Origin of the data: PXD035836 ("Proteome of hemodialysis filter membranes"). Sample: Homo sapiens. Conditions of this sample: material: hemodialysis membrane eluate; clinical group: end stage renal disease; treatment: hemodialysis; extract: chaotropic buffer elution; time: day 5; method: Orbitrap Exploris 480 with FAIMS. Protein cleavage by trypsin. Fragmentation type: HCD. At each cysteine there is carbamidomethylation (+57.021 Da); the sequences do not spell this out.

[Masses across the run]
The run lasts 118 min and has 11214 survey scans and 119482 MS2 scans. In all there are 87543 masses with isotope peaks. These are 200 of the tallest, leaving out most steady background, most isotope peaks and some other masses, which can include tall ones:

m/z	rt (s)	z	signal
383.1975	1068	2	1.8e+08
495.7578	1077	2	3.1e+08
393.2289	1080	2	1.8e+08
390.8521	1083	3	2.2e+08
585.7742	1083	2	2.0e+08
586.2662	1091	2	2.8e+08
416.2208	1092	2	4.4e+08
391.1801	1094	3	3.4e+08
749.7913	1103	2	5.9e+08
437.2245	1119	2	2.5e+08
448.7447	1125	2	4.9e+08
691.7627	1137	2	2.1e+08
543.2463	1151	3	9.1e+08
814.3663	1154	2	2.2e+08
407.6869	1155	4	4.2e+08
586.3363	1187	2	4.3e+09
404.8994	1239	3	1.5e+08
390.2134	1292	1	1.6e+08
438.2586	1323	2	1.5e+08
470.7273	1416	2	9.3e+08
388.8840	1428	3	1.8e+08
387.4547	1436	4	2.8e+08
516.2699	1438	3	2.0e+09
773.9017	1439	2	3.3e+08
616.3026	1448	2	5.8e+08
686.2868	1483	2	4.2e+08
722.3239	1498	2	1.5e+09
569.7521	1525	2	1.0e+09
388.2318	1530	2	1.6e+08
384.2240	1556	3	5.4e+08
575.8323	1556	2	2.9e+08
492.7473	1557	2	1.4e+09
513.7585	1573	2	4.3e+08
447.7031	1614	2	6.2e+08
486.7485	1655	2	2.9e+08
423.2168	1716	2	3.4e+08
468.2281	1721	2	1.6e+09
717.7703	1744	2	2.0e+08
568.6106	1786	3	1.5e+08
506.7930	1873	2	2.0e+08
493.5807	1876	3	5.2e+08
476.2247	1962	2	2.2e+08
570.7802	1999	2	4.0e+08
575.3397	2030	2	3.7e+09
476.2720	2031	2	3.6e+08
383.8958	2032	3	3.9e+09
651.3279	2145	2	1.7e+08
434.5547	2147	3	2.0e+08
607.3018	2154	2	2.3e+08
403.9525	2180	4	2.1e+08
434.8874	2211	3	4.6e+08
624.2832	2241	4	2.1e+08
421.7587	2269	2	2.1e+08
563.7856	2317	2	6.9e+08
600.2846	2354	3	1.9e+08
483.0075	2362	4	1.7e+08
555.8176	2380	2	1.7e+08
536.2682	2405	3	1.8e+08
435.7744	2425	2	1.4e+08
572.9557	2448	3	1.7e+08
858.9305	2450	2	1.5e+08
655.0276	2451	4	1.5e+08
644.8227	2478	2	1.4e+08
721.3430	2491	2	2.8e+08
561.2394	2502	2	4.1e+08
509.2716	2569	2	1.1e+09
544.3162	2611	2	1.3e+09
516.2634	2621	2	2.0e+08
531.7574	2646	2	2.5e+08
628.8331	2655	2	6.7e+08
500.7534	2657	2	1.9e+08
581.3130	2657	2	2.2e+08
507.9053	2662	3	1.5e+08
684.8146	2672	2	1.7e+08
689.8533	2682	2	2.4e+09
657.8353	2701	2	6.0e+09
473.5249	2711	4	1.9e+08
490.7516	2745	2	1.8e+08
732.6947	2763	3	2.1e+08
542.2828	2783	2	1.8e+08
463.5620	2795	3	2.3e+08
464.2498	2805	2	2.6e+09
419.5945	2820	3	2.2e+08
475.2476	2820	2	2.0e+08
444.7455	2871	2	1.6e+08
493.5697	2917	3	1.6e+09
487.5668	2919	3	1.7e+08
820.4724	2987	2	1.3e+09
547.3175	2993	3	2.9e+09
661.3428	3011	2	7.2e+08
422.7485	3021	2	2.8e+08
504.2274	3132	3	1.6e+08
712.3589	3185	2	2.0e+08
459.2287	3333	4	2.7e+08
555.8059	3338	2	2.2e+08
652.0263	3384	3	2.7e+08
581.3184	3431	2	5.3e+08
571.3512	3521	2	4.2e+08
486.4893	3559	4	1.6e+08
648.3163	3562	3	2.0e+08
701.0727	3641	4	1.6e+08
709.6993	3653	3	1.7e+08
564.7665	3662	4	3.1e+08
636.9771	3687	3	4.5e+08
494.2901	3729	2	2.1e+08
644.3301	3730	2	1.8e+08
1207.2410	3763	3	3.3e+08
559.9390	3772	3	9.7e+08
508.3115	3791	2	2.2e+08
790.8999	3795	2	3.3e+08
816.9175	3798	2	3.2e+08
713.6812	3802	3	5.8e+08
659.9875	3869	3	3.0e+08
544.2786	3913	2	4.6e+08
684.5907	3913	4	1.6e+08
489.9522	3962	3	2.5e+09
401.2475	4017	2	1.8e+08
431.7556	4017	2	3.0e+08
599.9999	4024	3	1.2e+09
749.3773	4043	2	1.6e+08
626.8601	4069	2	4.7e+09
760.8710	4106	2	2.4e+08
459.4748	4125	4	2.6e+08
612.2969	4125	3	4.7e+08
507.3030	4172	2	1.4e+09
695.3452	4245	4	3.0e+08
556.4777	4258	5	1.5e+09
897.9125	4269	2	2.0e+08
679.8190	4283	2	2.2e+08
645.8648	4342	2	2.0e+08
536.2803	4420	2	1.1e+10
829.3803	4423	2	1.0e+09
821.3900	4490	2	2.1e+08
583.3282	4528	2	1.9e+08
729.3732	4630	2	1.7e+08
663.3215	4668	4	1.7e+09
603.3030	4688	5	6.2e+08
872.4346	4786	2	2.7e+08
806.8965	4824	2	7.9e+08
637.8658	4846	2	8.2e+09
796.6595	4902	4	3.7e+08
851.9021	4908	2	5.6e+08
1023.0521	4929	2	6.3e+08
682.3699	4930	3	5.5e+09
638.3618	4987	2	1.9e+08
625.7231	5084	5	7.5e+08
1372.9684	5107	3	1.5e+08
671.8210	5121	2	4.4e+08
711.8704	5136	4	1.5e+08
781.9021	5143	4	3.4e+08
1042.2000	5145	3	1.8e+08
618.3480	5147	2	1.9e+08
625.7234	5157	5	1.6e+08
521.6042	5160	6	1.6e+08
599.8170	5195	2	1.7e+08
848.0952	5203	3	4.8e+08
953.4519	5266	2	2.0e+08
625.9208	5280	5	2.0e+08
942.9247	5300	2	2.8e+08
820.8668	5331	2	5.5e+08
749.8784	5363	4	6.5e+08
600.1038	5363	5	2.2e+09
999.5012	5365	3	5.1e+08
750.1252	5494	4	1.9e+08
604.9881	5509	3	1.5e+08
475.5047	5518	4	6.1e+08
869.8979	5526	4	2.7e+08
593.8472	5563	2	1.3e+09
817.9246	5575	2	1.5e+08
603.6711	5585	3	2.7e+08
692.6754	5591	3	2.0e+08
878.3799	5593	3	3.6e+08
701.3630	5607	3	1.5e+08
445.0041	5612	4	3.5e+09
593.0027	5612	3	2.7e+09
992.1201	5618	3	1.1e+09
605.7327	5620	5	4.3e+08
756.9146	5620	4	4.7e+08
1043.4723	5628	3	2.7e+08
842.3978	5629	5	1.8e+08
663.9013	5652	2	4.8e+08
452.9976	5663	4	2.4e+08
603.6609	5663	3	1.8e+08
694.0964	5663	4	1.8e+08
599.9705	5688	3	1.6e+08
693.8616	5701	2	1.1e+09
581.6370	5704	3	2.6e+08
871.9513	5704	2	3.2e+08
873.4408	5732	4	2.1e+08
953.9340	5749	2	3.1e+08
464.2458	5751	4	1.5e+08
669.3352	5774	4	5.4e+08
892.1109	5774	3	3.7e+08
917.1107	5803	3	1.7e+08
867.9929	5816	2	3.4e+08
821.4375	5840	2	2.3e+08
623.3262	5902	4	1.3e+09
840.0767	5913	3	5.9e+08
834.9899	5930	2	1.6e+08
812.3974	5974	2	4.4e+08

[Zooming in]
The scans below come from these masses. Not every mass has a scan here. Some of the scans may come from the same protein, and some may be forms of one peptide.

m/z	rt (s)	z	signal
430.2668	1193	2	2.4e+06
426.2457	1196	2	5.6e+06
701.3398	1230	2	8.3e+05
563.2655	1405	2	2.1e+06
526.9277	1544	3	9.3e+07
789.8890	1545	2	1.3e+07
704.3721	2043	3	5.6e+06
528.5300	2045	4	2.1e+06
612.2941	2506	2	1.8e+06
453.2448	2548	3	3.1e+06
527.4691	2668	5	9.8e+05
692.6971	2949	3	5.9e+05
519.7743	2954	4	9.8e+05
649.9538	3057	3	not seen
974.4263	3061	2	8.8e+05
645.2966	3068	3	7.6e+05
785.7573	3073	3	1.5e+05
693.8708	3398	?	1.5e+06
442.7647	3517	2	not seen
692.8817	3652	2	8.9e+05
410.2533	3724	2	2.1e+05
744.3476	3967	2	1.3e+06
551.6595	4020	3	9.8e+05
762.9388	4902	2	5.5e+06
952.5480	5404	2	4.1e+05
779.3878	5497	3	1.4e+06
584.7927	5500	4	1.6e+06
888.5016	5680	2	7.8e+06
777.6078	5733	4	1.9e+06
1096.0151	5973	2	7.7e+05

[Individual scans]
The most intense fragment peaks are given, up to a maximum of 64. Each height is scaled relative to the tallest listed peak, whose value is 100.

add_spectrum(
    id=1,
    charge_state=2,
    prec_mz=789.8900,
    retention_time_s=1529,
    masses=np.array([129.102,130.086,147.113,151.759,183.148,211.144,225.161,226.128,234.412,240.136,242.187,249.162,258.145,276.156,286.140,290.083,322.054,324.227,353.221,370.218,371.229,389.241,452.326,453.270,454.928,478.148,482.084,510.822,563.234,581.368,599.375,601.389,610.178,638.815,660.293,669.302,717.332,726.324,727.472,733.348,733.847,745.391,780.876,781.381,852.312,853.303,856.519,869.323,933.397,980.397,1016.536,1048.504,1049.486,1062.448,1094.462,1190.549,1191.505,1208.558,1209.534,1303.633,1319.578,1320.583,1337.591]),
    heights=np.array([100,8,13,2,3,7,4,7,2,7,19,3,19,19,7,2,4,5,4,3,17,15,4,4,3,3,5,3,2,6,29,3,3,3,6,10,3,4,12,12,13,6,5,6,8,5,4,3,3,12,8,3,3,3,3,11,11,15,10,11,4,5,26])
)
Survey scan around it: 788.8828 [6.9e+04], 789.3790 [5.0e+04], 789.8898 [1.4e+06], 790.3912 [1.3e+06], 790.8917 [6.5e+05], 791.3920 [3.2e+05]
Assignment: KELWIAECCIEK
Est. probability: 65%
Alternative assignments: none
Interpreted peaks: y1-18 at 129.102 | y1-17 at 130.086 | y1 at 147.113 | b2-18 at 240.136 | b2 at 258.145 | y2 at 276.156 | b3-18 at 353.221 | b3 at 371.229 | y3 at 389.241 | y11-17^2 at 717.332 | precursor-18^2 at 780.876 | precursor-17^2 at 781.381 | b9 at 1190.549 | y9-17 at 1191.505 | y9 at 1208.558 | b10 at 1303.633

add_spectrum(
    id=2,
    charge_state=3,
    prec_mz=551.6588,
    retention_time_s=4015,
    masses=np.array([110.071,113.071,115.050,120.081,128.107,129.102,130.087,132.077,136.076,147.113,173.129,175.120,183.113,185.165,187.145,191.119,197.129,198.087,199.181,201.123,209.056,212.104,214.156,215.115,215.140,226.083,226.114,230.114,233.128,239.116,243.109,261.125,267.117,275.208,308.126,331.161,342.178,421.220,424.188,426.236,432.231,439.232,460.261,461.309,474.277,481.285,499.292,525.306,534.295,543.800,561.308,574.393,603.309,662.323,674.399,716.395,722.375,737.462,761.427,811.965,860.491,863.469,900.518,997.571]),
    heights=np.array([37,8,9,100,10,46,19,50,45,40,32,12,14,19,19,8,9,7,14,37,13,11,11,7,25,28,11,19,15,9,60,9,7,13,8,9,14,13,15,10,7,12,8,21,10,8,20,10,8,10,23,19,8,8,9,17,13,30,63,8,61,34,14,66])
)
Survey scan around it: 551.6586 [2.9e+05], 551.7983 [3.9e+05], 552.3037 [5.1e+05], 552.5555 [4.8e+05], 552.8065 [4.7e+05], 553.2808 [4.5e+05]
Assignment: VTQTLIPYYISVKK
Est. probability: 99%
Alternative assignments: none
Interpreted peaks: y1-18 at 129.102 | y1-17 at 130.087 | imm Y at 136.076 | y1 at 147.113 | a2 at 173.129 | b2-18 at 183.113 | b2 at 201.123 | y2 at 275.208 | int TQT at 331.161 | int PYY at 424.188 | y4 at 461.309 | y8^2 at 499.292 | b5-18 at 525.306 | y5 at 574.393 | y6 at 737.462 | y7 at 900.518 | y8 at 997.571

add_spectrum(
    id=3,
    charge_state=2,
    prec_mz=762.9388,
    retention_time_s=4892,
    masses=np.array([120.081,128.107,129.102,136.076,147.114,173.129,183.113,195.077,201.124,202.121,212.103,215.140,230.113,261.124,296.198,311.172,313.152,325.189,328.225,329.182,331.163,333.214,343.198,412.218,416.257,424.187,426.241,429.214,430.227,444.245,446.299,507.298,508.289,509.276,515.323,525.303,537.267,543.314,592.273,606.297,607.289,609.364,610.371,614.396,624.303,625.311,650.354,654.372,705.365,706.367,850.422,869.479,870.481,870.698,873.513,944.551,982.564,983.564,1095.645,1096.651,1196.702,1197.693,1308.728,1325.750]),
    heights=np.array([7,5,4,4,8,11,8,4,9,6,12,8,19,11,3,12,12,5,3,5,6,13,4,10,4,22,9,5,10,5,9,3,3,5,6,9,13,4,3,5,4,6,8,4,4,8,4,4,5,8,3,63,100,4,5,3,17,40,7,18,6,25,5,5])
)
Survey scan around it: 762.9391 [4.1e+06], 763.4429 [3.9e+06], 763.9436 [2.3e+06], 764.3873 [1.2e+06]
Compared with scan 2, the neutral mass is about 128.09 Da lighter. Shared peaks include that scan's b2 and y1. Moved by the same mass: scan 2's y4 to 333.214 (y3 here), y5 to 446.299 (y4 here), y6 to 609.364 (y5 here), y8 to 869.479 (y7 here).
Assignment: VTQTLIPYYISVK
Est. probability: 99%
Alternative assignments: none
Interpreted peaks: y1-18 at 129.102 | imm Y at 136.076 | y1 at 147.114 | a2 at 173.129 | b2-18 at 183.113 | b2 at 201.124 | b3-18 at 311.172 | int TQT-18 at 313.152 | int QTL-18 at 325.189 | int TLI at 328.225 | b3 at 329.182 | int TQT at 331.163 | y3 at 333.214 | int QTL at 343.198 | b4-18 at 412.218 | int PYY at 424.187 | y7-18^2 at 426.241 | b4 at 430.227 | int TQTL at 444.245 | y4 at 446.299 | a5 at 515.323 | b5-18 at 525.303 | b5 at 543.314 | y5 at 609.364 | int PYYIS at 624.303 | y11-17^2 at 654.372 | y7 at 869.479 | y8 at 982.564 | y9 at 1095.645 | y10 at 1196.702

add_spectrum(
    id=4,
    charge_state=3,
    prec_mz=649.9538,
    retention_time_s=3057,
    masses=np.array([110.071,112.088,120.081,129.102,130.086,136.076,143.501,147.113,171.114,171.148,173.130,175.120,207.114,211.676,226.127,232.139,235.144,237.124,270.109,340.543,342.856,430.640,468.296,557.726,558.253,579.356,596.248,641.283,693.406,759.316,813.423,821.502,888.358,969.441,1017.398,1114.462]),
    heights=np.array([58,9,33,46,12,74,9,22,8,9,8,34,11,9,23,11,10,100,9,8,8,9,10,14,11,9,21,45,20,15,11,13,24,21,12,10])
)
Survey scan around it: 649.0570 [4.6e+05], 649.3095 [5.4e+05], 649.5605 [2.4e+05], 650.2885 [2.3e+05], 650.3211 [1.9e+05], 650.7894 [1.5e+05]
Assignment: NTDNIIYPEEYSSCSR
Est. probability: 90%
Alternative assignments: none
Interpreted peaks: imm R-17 at 112.088 | imm Y at 136.076 | y1 at 175.120 | y9^2 at 557.726 | b5 at 558.253 | y5 at 596.248 | y6 at 759.316 | y7 at 888.358 | y8 at 1017.398 | y9 at 1114.462

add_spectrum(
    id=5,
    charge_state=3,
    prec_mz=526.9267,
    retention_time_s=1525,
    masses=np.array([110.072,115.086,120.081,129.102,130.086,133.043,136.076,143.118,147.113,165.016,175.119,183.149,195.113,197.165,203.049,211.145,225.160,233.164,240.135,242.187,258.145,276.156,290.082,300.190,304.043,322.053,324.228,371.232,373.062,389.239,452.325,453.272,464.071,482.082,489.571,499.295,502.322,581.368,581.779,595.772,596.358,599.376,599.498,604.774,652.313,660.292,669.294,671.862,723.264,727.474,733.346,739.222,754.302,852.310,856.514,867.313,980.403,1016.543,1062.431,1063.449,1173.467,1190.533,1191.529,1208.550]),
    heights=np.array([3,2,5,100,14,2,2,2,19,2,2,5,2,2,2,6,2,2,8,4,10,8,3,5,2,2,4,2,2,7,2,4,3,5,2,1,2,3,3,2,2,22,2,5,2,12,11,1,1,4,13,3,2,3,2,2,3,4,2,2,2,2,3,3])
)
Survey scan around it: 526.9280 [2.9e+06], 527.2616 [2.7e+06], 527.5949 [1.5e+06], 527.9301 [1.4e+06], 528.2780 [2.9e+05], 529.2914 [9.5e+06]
Assignment: KELWIAECCIEK
Est. probability: 65%
Alternative assignments: none
Interpreted peaks: y1-18 at 129.102 | y1-17 at 130.086 | imm C(cam) at 133.043 | y1 at 147.113 | b2-18 at 240.135 | b2 at 258.145 | y2 at 276.156 | b3 at 371.232 | y3 at 389.239 | b9^2 at 595.772 | y9^2 at 604.774 | b10^2 at 652.313 | b9 at 1190.533 | y9-17 at 1191.529 | y9 at 1208.550

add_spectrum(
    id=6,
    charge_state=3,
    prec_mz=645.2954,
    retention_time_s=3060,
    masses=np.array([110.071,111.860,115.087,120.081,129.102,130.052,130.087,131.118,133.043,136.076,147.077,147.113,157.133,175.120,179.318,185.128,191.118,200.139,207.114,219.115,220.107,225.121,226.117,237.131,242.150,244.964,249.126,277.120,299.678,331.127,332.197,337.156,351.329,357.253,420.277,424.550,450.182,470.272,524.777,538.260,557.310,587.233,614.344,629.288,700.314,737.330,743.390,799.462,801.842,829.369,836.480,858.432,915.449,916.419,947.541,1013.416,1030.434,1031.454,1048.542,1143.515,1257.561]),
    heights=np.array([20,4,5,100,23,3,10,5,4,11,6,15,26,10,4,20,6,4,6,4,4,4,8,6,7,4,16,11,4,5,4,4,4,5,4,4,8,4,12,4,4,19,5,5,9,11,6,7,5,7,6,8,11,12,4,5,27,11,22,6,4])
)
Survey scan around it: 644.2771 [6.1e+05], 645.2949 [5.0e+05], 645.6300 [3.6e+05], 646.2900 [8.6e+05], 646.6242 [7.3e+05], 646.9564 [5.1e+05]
Assignment: LAFESENINSEIHCDR
Est. probability: 99%
Alternative assignments: none
Interpreted peaks: imm H at 110.071 | imm F at 120.081 | imm C(cam) at 133.043 | a2 at 157.133 | y1 at 175.120 | b2 at 185.128 | int FE-28 at 249.126 | int FE at 277.120 | int SEN at 331.127 | b3 at 332.197 | y3 at 450.182 | y4 at 587.233 | y10^2 at 629.288 | y5 at 700.314 | y12^2 at 737.330 | y13^2 at 801.842 | y6 at 829.369 | y8-17 at 1013.416 | y8 at 1030.434 | y9 at 1143.515 | y10 at 1257.561

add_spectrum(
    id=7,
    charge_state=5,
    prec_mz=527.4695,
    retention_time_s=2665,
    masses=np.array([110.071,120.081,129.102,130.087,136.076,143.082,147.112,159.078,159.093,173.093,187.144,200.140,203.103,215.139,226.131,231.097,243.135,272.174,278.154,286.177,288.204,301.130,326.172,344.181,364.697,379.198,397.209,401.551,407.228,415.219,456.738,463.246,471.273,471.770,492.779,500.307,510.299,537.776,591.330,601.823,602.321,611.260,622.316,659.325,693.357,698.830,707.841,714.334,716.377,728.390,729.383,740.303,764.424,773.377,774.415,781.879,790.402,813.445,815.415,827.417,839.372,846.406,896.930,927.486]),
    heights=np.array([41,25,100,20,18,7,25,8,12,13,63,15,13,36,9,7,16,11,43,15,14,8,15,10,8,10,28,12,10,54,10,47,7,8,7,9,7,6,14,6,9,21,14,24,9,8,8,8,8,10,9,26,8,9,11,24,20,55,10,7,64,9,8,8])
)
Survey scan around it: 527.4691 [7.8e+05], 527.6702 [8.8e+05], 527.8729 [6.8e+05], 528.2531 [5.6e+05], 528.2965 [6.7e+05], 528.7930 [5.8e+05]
Assignment: KWIYHLTEGSTDLRTEGRPDMK
Est. probability: 90%
Alternative assignments: none
Interpreted peaks: imm H at 110.071 | y1-18 at 129.102 | y1-17 at 130.087 | imm Y at 136.076 | y1 at 147.112 | imm W at 159.093 | y2 at 278.154 | int LTE-18 at 326.172 | int LTE at 344.181 | b5^2 at 364.697 | y10^3 at 401.551 | b7-17^2 at 463.246 | b7^2 at 471.770 | b4 at 591.330 | y10^2 at 601.823 | y10^2 isotope at 602.321 | y11^2 at 659.325 | b12-17^2 at 707.841 | b5 at 728.390 | y14-17^2 at 773.377 | y14^2 at 781.879 | y15^2 at 846.406 | y16^2 at 896.930

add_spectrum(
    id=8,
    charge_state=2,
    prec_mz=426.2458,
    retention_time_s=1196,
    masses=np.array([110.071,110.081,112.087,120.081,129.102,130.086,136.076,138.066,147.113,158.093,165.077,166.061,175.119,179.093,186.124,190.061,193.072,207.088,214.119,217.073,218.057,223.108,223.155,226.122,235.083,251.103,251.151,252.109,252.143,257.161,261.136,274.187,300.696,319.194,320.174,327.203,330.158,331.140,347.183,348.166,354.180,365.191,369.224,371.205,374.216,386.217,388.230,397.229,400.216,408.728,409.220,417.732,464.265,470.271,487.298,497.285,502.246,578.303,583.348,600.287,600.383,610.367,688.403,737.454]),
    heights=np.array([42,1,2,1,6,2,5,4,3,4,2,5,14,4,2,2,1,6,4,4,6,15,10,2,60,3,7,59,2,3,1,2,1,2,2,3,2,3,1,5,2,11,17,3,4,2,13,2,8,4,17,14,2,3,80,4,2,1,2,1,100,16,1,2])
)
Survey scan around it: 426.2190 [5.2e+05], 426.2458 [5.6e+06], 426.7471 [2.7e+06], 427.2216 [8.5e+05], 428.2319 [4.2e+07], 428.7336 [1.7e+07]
Assignment: NHIVNVR
Est. probability: 99%
Alternative assignments: none
Interpreted peaks: imm H at 110.071 | imm R-17 at 112.087 | y1-17 at 158.093 | y1 at 175.119 | int VN-28 at 186.124 | int VN at 214.119 | int HI-28 at 223.155 | b2-17 at 235.083 | int HI at 251.151 | b2 at 252.109 | y2-17 at 257.161 | y2 at 274.187 | y5^2 at 300.696 | int IVN at 327.203 | b3-18 at 347.183 | b3-17 at 348.166 | b3 at 365.191 | y6^2 at 369.224 | y3-17 at 371.205 | y3 at 388.230 | precursor-17^2 at 417.732 | b4 at 464.265 | y4-17 at 470.271 | y4 at 487.298 | b5 at 578.303 | y5 at 600.383

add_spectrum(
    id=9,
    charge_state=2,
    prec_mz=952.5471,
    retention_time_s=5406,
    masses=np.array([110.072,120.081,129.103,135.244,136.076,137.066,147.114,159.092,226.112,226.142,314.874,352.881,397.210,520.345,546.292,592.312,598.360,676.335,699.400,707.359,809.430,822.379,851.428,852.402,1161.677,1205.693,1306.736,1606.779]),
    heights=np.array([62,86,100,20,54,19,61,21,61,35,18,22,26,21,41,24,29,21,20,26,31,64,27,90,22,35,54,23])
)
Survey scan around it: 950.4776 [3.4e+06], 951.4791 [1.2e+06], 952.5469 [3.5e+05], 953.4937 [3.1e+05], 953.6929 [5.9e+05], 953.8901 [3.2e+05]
Assignment: KIENLTSAVNSLNFIIK
Est. probability: 90%
Alternative assignments: none
Interpreted peaks: imm F at 120.081 | y1-18 at 129.103 | y1 at 147.114 | y4 at 520.345 | b5 at 598.360 | b6 at 699.400 | y11 at 1205.693 | y12 at 1306.736

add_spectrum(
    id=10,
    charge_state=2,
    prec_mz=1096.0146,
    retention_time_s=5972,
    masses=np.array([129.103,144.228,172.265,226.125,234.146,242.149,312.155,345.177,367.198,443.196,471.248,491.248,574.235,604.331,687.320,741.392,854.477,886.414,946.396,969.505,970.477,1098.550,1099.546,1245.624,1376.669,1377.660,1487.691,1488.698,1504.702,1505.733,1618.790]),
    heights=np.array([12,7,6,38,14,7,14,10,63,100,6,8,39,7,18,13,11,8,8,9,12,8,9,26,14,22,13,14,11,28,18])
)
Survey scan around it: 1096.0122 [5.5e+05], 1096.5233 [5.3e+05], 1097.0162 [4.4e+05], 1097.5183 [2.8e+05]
Assignment: [-17.0265]-QSLMMLQMFEDLHIQESK
Est. probability: 99%
Alternative assignments: none
Interpreted peaks: y1-18 at 129.103 | y2 at 234.146 | int LQ at 242.149 | b3 at 312.155 | y3-18 at 345.177 | b4 at 443.196 | y4 at 491.248 | b5 at 574.235 | y5 at 604.331 | b6 at 687.320 | y6 at 741.392 | y7 at 854.477 | y8 at 969.505 | y9 at 1098.550 | y9 isotope at 1099.546 | y10 at 1245.624 | y11 at 1376.669 | y12-17 at 1487.691 | y12-17 isotope at 1488.698 | y12 at 1504.702

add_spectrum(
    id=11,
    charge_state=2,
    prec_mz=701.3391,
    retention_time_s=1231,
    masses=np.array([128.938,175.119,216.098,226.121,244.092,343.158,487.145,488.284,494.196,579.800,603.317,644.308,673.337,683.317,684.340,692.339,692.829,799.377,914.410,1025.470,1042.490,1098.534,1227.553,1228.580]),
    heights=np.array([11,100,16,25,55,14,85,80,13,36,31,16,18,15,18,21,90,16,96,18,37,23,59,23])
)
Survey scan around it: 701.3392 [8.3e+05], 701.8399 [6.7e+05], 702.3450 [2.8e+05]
Assignment: NEVQGRDDALER
Est. probability: 99%
Alternative assignments: none
Interpreted peaks: y1 at 175.119 | a2 at 216.098 | b2 at 244.092 | b3 at 343.158 | y4 at 488.284 | y10^2 at 579.800 | y5 at 603.317 | y11^2 at 644.308 | b6 at 684.340 | precursor-18^2 at 692.339 | precursor-17^2 at 692.829 | b7 at 799.377 | b8 at 914.410 | y9-17 at 1042.490 | b10 at 1098.534 | b11 at 1227.553

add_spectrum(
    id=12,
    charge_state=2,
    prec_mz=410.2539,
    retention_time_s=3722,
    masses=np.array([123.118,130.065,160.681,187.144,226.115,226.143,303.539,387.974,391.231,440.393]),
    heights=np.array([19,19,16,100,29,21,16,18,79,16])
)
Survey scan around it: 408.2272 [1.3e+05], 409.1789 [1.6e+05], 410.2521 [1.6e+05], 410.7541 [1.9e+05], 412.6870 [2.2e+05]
Assignment: no reliable match

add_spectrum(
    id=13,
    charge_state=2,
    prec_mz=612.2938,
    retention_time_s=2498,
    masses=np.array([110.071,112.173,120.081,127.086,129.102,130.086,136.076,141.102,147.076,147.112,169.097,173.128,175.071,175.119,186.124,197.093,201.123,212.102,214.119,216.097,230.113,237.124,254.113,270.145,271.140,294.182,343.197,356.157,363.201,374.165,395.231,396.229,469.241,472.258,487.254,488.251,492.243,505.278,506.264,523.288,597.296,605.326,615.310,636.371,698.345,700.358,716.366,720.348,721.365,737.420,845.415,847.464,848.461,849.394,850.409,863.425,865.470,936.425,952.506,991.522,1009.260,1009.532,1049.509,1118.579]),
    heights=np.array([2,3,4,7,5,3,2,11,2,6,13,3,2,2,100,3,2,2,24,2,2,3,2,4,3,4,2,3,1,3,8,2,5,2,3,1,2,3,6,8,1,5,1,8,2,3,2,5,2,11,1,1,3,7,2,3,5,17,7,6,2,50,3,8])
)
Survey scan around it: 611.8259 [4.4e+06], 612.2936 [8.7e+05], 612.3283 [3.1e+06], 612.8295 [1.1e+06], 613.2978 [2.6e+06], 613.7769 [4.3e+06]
Assignment: SSLSEDLESTR
Est. probability: 90%
Alternative assignments: none
Interpreted peaks: a2 at 147.076 | b2 at 175.071 | y1 at 175.119 | b3-18 at 270.145 | y3 at 363.201 | y4 at 492.243 | y5 at 605.326 | y6 at 720.348 | y7 at 849.394 | y8 at 936.425 | y9 at 1049.509

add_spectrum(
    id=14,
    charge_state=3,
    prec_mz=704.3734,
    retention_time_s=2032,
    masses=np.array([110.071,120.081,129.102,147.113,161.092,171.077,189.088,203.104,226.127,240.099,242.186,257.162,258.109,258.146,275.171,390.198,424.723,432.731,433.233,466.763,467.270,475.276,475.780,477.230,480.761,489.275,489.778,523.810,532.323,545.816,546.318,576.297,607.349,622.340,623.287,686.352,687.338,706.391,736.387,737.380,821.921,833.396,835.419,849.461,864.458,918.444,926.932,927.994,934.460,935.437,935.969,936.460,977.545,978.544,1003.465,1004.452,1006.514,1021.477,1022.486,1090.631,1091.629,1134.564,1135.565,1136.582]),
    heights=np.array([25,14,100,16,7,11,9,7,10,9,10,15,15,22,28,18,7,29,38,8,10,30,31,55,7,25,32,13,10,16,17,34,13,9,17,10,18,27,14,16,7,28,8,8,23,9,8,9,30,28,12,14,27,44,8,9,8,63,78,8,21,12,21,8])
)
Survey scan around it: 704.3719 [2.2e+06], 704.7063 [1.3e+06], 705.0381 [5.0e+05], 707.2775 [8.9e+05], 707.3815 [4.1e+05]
Assignment: LKEVHEQLLSTEQVSDQK
Est. probability: 99%
Alternative assignments: none
Interpreted peaks: imm H at 110.071 | y1-18 at 129.102 | y1 at 147.113 | int ST-28 at 161.092 | int ST-18 at 171.077 | int ST at 189.088 | int EQ-18 at 240.099 | b2 at 242.186 | y2-18 at 257.162 | int EQ at 258.109 | y2-17 at 258.146 | y2 at 275.171 | y3 at 390.198 | b7^2 at 432.731 | y4 at 477.230 | b8-17^2 at 480.761 | b8^2 at 489.275 | b9^2 at 545.816 | b9^2 isotope at 546.318 | y5 at 576.297 | b5 at 607.349 | y6-18 at 686.352 | y7 at 833.396 | b7 at 864.458 | b8 at 977.545 | y9-18 at 1003.465 | y9-17 at 1004.452 | y9 at 1021.477 | y9 isotope at 1022.486 | b9 at 1090.631 | y10 at 1134.564

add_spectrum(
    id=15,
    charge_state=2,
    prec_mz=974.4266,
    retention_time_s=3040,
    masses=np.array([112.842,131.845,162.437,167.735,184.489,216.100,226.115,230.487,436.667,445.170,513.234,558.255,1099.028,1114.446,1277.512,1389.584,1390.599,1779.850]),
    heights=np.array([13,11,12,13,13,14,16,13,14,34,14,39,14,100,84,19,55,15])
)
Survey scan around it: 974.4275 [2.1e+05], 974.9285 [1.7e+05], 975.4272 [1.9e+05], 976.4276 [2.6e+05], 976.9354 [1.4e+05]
Assignment: NTDNIIYPEEYSSCSR
Est. probability: 90%
Alternative assignments: none
Interpreted peaks: b2 at 216.100 | b4 at 445.170 | b5 at 558.255 | y9 at 1114.446 | y10 at 1277.512 | y11 at 1390.599

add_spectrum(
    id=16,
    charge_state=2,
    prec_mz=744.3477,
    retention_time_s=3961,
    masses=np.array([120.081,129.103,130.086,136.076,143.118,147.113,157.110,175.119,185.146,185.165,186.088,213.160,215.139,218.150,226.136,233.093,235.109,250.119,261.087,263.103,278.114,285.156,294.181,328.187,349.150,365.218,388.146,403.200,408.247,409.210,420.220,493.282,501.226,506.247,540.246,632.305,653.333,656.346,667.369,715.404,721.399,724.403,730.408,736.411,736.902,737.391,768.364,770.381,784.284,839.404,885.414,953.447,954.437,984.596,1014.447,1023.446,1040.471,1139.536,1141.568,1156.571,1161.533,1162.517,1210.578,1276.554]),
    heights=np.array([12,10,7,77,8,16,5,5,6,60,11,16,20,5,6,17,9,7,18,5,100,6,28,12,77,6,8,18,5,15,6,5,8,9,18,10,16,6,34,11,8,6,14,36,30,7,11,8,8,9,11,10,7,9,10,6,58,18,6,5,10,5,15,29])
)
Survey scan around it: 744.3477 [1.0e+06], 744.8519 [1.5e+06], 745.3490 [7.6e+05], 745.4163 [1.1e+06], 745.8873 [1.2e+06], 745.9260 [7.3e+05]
Assignment: YNAVSNADLMDFK
Est. probability: 99%
Alternative assignments: none
Interpreted peaks: imm F at 120.081 | y1-18 at 129.103 | y1-17 at 130.086 | imm Y at 136.076 | y1 at 147.113 | int NA at 186.088 | int DF-28 at 235.109 | a2 at 250.119 | b2-17 at 261.087 | int DF at 263.103 | b2 at 278.114 | int NAV at 285.156 | y2 at 294.181 | b3 at 349.150 | int SNAD at 388.146 | y3 at 409.210 | y4 at 540.246 | y5 at 653.333 | y6 at 768.364 | y7 at 839.404 | y8 at 953.447 | y9-17 at 1023.446 | y9 at 1040.471 | y10 at 1139.536 | y11 at 1210.578

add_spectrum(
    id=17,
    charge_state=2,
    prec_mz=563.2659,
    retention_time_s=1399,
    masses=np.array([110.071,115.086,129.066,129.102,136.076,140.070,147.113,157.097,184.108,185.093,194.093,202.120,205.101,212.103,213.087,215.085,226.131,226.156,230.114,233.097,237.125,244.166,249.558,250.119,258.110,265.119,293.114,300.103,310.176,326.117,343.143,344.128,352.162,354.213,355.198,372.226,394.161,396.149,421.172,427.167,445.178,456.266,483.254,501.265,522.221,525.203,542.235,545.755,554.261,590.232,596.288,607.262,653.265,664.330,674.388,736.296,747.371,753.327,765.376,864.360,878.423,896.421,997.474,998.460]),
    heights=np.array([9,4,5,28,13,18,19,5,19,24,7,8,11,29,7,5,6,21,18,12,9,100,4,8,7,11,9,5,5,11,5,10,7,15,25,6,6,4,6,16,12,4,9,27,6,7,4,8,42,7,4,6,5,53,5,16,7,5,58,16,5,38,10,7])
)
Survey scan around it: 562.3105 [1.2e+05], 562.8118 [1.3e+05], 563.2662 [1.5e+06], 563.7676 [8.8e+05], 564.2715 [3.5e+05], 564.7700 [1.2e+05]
Assignment: QTMTYEQPK
Est. probability: 99%
Alternative assignments: none
Interpreted peaks: y1-18 at 129.102 | imm Y at 136.076 | y1 at 147.113 | a2 at 202.120 | int TM-28 at 205.101 | b2-18 at 212.103 | b2-17 at 213.087 | int TM-18 at 215.085 | y2-18 at 226.156 | b2 at 230.114 | int TM at 233.097 | int TY-28 at 237.125 | y2 at 244.166 | int EQ at 258.110 | int TY at 265.119 | int YE at 293.114 | b3-18 at 343.143 | b3-17 at 344.128 | y3-18 at 354.213 | y3-17 at 355.198 | y3 at 372.226 | int TYE at 394.161 | int YEQ at 421.172 | b4-17 at 445.178 | y4-18 at 483.254 | y4 at 501.265 | int TYEQ at 522.221 | int MTYE at 525.203 | precursor-18^2 at 554.261 | b5-18 at 607.262 | y5 at 664.330 | b6-18 at 736.296 | y6-18 at 747.371 | y6 at 765.376 | b7-18 at 864.360 | y7-18 at 878.423 | y7 at 896.421 | y8 at 997.474

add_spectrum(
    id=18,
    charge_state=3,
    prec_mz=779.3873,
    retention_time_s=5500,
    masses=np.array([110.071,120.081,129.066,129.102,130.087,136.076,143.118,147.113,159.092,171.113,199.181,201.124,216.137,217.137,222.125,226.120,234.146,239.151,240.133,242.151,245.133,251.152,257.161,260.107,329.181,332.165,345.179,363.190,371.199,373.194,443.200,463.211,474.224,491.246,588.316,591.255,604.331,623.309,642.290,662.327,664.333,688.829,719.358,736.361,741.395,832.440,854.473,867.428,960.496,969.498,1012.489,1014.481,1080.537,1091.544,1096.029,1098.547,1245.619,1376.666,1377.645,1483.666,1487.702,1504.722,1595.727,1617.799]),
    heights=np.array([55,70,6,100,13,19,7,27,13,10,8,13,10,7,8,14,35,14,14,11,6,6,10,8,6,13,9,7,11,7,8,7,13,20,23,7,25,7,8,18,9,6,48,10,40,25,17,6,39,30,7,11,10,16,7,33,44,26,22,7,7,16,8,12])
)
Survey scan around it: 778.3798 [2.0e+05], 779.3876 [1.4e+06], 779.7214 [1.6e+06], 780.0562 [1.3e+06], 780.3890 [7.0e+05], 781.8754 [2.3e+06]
Compared with scan 10, the neutral mass is about 145.13 Da heavier. Shared peaks include that scan's y5, y6, y7, y8, y9, y10, y11 and y12. Shifted by that mass: that scan's b4 to 588.316 (b5 here), b5 to 719.358 (b6 here), b6 to 832.440 (b7 here).
Assignment: KQSLMMLQMFEDLHIQESK
Est. probability: 99%
Alternative assignments: none
Interpreted peaks: imm H at 110.071 | b2-18^2 at 120.081 | y1-18 at 129.102 | y1-17 at 130.087 | y1 at 147.113 | int SL at 201.124 | y2-18 at 216.137 | int LM-28 at 217.137 | y2 at 234.146 | b2-18 at 239.151 | b2-17 at 240.133 | int LQ at 242.151 | int LM at 245.133 | int LH at 251.152 | b2 at 257.161 | int QM at 260.107 | int QSL at 329.181 | int SLM at 332.165 | y3-18 at 345.179 | y3 at 363.190 | y6^2 at 371.199 | y4-17 at 474.224 | y4 at 491.246 | b5 at 588.316 | y5 at 604.331 | y10^2 at 623.309 | y11^2 at 688.829 | b6 at 719.358 | y6 at 741.395 | b7 at 832.440 | y7 at 854.473 | b8 at 960.496 | y8 at 969.498 | y9-18 at 1080.537 | b9 at 1091.544 | y18-17^2 at 1096.029 | y9 at 1098.547 | y10 at 1245.619 | y11 at 1376.666 | y12-17 at 1487.702 | y12 at 1504.722 | y13 at 1617.799

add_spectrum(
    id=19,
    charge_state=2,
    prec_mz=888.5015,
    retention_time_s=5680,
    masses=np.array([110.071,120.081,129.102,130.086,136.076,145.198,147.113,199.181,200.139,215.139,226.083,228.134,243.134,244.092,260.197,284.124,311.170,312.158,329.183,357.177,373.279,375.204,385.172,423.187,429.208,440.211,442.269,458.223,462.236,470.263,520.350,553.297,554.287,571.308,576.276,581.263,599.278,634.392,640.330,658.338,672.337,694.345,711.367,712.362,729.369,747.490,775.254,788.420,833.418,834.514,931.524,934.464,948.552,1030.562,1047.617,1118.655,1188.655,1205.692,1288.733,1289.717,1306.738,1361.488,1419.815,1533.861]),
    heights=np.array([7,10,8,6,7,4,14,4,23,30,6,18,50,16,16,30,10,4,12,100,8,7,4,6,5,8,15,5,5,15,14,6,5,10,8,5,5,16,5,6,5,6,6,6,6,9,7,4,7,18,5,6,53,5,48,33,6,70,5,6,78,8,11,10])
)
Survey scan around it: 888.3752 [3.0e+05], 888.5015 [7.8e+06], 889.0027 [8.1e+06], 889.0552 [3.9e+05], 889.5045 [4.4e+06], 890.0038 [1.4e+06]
Relative to scan 9, this peptide measures about 128.09 Da lighter. Recurring here: that scan's y1, y4, y11 and y12. Moved by the same mass: scan 9's b5 to 470.263 (b4 here), b6 to 571.308 (b5 here).
Assignment: IENLTSAVNSLNFIIK
Est. probability: 99%
Alternative assignments: none
Interpreted peaks: imm F at 120.081 | y1-18 at 129.102 | y1-17 at 130.086 | y1 at 147.113 | int NL-28 at 200.139 | a2 at 215.139 | int EN-18 at 226.083 | int NL at 228.134 | b2 at 243.134 | int EN at 244.092 | y2 at 260.197 | a3 at 329.183 | b3 at 357.177 | y3 at 373.279 | int LNF at 375.204 | int NSLN at 429.208 | a4 at 442.269 | int ENLT at 458.223 | int SLNF at 462.236 | b4 at 470.263 | y4 at 520.350 | b5-18 at 553.297 | b5-17 at 554.287 | b5 at 571.308 | y5 at 634.392 | b6-18 at 640.330 | b6 at 658.338 | b7-18 at 711.367 | b7 at 729.369 | y7 at 834.514 | y8-17 at 931.524 | y8 at 948.552 | y9 at 1047.617 | y10 at 1118.655 | y11-17 at 1188.655 | y11 at 1205.692 | y12-18 at 1288.733 | y12-17 at 1289.717 | y12 at 1306.738 | y13 at 1419.815 | y14 at 1533.861

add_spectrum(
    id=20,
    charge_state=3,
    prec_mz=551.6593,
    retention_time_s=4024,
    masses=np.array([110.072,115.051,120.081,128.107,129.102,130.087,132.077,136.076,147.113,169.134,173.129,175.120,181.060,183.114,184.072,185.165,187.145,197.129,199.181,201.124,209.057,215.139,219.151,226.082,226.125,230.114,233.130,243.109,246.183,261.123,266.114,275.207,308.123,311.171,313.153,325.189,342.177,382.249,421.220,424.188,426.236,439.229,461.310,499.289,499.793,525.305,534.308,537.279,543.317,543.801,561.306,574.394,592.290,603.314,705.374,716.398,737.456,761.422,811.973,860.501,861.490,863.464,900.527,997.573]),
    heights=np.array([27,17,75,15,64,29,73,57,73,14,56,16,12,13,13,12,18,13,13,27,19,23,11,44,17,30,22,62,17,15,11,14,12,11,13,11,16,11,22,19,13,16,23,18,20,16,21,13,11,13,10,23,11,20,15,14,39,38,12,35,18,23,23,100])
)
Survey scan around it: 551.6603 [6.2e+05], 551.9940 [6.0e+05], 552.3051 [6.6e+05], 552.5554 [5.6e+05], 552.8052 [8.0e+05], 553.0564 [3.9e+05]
Same precursor as scan 2 and at about the same time. The peaks in common include scan 2's y1, y2, y4, y5, y6, y7, y8 and y8^2.
Assignment: VTQTLIPYYISVKK
Est. probability: 99%
Alternative assignments: none
Interpreted peaks: y1-18 at 129.102 | y1-17 at 130.087 | imm Y at 136.076 | y1 at 147.113 | a2 at 173.129 | b2-18 at 183.114 | b2 at 201.124 | y2 at 275.207 | b3-18 at 311.171 | int PYY at 424.188 | y4 at 461.310 | y8^2 at 499.289 | y8^2 isotope at 499.793 | b5-18 at 525.305 | b5 at 543.317 | y5 at 574.394 | y6 at 737.456 | y7 at 900.527 | y8 at 997.573

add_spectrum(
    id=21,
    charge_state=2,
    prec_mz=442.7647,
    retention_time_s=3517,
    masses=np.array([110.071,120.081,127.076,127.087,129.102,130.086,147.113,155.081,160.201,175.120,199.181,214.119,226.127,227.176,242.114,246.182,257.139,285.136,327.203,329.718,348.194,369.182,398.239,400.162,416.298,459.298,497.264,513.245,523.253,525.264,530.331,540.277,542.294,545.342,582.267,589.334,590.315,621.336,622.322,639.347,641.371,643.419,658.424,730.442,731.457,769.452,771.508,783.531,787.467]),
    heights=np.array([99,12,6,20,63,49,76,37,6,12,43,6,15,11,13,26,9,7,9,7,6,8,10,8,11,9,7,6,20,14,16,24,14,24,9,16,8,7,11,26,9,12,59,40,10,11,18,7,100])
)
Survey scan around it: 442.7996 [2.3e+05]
Assignment: PGSLANVVK
Est. probability: 99%
Alternative assignments: none
Interpreted peaks: a2 at 127.087 | y1-18 at 129.102 | y1-17 at 130.086 | y1 at 147.113 | b2 at 155.081 | a3 at 214.119 | b3 at 242.114 | y2 at 246.182 | int LANV at 398.239 | y4 at 459.298 | b6-17 at 523.253 | y5 at 530.331 | b6 at 540.277 | b7-18 at 621.336 | b7-17 at 622.322 | b7 at 639.347 | y6 at 643.419 | y7 at 730.442 | y8-18 at 769.452 | y8 at 787.467

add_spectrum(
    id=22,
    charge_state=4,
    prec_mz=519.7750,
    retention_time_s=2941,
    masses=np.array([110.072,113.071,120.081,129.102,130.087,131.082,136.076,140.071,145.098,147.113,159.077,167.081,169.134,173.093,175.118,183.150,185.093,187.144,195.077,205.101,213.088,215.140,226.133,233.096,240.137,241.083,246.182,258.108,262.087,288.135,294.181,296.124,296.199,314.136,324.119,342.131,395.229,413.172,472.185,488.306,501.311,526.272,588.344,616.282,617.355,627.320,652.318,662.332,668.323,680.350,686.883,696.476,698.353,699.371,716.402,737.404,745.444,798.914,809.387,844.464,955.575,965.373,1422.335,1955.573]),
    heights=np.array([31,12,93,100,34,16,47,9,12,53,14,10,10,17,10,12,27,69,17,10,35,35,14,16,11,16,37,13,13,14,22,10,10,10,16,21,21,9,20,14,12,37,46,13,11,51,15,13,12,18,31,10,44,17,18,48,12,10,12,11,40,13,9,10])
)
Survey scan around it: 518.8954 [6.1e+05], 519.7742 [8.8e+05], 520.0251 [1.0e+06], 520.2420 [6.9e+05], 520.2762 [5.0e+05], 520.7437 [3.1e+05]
Assignment: QEMTLTCEKPIKELEVK
Est. probability: 99%
Alternative assignments: none
Interpreted peaks: y1-18 at 129.102 | y1-17 at 130.087 | y1 at 147.113 | b2-17 at 241.083 | y2 at 246.182 | b2 at 258.108 | b4-18 at 472.185 | y4 at 488.306 | y5 at 617.355 | y11^2 at 686.883 | y12^2 at 737.404 | y6 at 745.444 | y14^2 at 844.464 | y8 at 955.575

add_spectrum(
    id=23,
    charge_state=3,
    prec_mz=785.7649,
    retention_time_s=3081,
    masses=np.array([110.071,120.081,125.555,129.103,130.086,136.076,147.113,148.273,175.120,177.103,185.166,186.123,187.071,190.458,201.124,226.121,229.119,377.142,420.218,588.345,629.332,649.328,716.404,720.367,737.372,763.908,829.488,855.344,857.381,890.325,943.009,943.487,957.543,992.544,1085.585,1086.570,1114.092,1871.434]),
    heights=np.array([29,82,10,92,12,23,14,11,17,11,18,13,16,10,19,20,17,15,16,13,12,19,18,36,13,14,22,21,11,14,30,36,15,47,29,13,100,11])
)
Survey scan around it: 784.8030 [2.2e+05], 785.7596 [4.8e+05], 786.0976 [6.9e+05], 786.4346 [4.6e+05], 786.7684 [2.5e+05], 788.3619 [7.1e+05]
Assignment: KGSVVTNERDQALQLQVLNSR
Est. probability: 99%
Alternative assignments: none
Interpreted peaks: y1 at 175.120 | b2 at 186.123 | y5 at 588.345 | y6 at 716.404 | b14^2 at 763.908 | y7 at 829.488 | y16^2 at 943.009 | y8 at 957.543 | y17^2 at 992.544 | y19^2 at 1085.585 | b10 at 1086.570 | y20^2 at 1114.092

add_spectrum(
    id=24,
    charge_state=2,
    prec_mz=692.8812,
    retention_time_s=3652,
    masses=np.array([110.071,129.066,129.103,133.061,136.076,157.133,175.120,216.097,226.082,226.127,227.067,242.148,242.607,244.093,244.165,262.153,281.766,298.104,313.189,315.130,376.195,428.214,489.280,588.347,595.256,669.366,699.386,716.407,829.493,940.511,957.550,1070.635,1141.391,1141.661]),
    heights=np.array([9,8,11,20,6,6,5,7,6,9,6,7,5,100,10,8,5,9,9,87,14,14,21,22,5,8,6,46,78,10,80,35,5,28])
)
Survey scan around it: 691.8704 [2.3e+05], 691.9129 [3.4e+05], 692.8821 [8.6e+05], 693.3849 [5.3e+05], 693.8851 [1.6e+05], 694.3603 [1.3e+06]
Relative to scan 23, this peptide measures about 970.53 Da lighter. The peaks in common include scan 23's y1, y5, y6, y7 and y8.
Assignment: DQALQLQVLNSR
Est. probability: 99%
Alternative assignments: none
Interpreted peaks: y1 at 175.120 | a2 at 216.097 | b2-18 at 226.082 | b2-17 at 227.067 | b2 at 244.093 | y2 at 262.153 | b3-17 at 298.104 | int QAL at 313.189 | b3 at 315.130 | y3 at 376.195 | b4 at 428.214 | y4 at 489.280 | y5 at 588.347 | y6-17 at 699.386 | y6 at 716.407 | y7 at 829.493 | y8 at 957.550 | y9 at 1070.635 | y10 at 1141.661

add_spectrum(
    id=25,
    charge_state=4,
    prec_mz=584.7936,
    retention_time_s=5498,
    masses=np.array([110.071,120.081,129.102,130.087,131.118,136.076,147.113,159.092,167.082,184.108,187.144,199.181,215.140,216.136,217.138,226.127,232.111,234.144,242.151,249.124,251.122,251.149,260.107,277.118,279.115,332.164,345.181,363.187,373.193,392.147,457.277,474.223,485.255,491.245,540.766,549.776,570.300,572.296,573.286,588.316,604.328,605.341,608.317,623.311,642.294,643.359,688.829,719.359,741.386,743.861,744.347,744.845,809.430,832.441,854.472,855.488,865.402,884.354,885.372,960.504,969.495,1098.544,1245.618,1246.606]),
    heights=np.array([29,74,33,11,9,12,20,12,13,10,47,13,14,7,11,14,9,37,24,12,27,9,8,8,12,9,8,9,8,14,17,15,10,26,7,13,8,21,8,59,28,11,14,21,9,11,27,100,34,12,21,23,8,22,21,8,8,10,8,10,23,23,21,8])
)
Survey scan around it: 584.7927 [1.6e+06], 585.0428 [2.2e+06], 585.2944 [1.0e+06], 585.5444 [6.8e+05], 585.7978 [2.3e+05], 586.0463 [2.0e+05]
The same neutral mass as scan 18, in a different charge state and at about the same time. Shared peaks include that scan's y5, y6, y7, y8, y9, y10, y10^2 and y11^2.
Assignment: KQSLMMLQMFEDLHIQESK
Est. probability: 99%
Alternative assignments: none
Interpreted peaks: imm H at 110.071 | b2-18^2 at 120.081 | y1-18 at 129.102 | y1-17 at 130.087 | y1 at 147.113 | y2-18 at 216.136 | int QM-28 at 232.111 | y2 at 234.144 | int LQ at 242.151 | int FE-28 at 249.124 | int MF-28 at 251.122 | int LH at 251.149 | int QM at 260.107 | int FE at 277.118 | int MF at 279.115 | int SLM at 332.164 | y3-18 at 345.181 | y3 at 363.187 | int MLQ at 373.193 | int FED at 392.147 | b4 at 457.277 | y4-17 at 474.223 | y8^2 at 485.255 | y4 at 491.245 | y9-18^2 at 540.766 | y9^2 at 549.776 | b5-18 at 570.300 | b5 at 588.316 | y5 at 604.328 | y10^2 at 623.311 | y11^2 at 688.829 | b6 at 719.359 | y6 at 741.386 | y12-18^2 at 743.861 | y12-17^2 at 744.347 | y12-17^2 isotope at 744.845 | b7 at 832.441 | y7 at 854.472 | b8 at 960.504 | y8 at 969.495 | y9 at 1098.544 | y10 at 1245.618

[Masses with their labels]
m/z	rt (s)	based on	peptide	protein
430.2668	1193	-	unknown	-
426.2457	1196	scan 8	NHIVNVR	MMRN1
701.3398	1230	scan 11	NEVQGRDDALER	MMRN1
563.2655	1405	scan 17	QTMTYEQPK	MMRN1
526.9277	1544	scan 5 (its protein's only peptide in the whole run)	KELWIAECCIEK (uncertain)	LRRC9, if the peptide is right (rests on one peptide)
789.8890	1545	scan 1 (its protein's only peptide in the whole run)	KELWIAECCIEK (uncertain)	LRRC9, if the peptide is right (rests on one peptide)
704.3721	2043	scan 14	LKEVHEQLLSTEQVSDQK	MMRN1
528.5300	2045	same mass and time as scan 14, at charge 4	LKEVHEQLLSTEQVSDQK	MMRN1
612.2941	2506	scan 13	SSLSEDLESTR	MMRN1
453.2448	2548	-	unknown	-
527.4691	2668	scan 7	KWIYHLTEGSTDLRTEGRPDMK	APOM
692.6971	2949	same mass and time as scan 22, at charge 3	QEMTLTCEKPIKELEVK	MMRN1
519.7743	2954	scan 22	QEMTLTCEKPIKELEVK	MMRN1
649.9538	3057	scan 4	NTDNIIYPEEYSSCSR	MMRN1
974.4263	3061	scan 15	NTDNIIYPEEYSSCSR	MMRN1
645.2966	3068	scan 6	LAFESENINSEIHCDR	MMRN1
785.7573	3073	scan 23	KGSVVTNERDQALQLQVLNSR	MMRN1
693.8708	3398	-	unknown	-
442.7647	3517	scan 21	PGSLANVVK	MMRN1
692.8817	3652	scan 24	DQALQLQVLNSR	MMRN1
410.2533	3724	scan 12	unknown	-
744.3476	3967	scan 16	YNAVSNADLMDFK	NPPA
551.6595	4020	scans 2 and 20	VTQTLIPYYISVKK	MMRN1
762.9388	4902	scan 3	VTQTLIPYYISVK	MMRN1
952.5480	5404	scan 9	KIENLTSAVNSLNFIIK	MMRN1
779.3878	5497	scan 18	KQSLMMLQMFEDLHIQESK	MMRN1
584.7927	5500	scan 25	KQSLMMLQMFEDLHIQESK	MMRN1
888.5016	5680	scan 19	IENLTSAVNSLNFIIK	MMRN1
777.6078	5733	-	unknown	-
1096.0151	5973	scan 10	[-17.0265]-QSLMMLQMFEDLHIQESK	MMRN1

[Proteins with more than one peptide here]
- Scans 2, 3, 4, 6, 8, 9, 10, 11, 13, 14, 15, 17, 18, 19, 20, 21, 22, 23, 24 and 25: 17 peptides of Multimerin-1 (MMRN1, Q13201). These scans cover residues 414-424, 461-484, 513-530, 555-573, 661-669, 677-693, 704-715, 869-902, 991-999, 1032-1047 and 1170-1185 of its 1228 residues.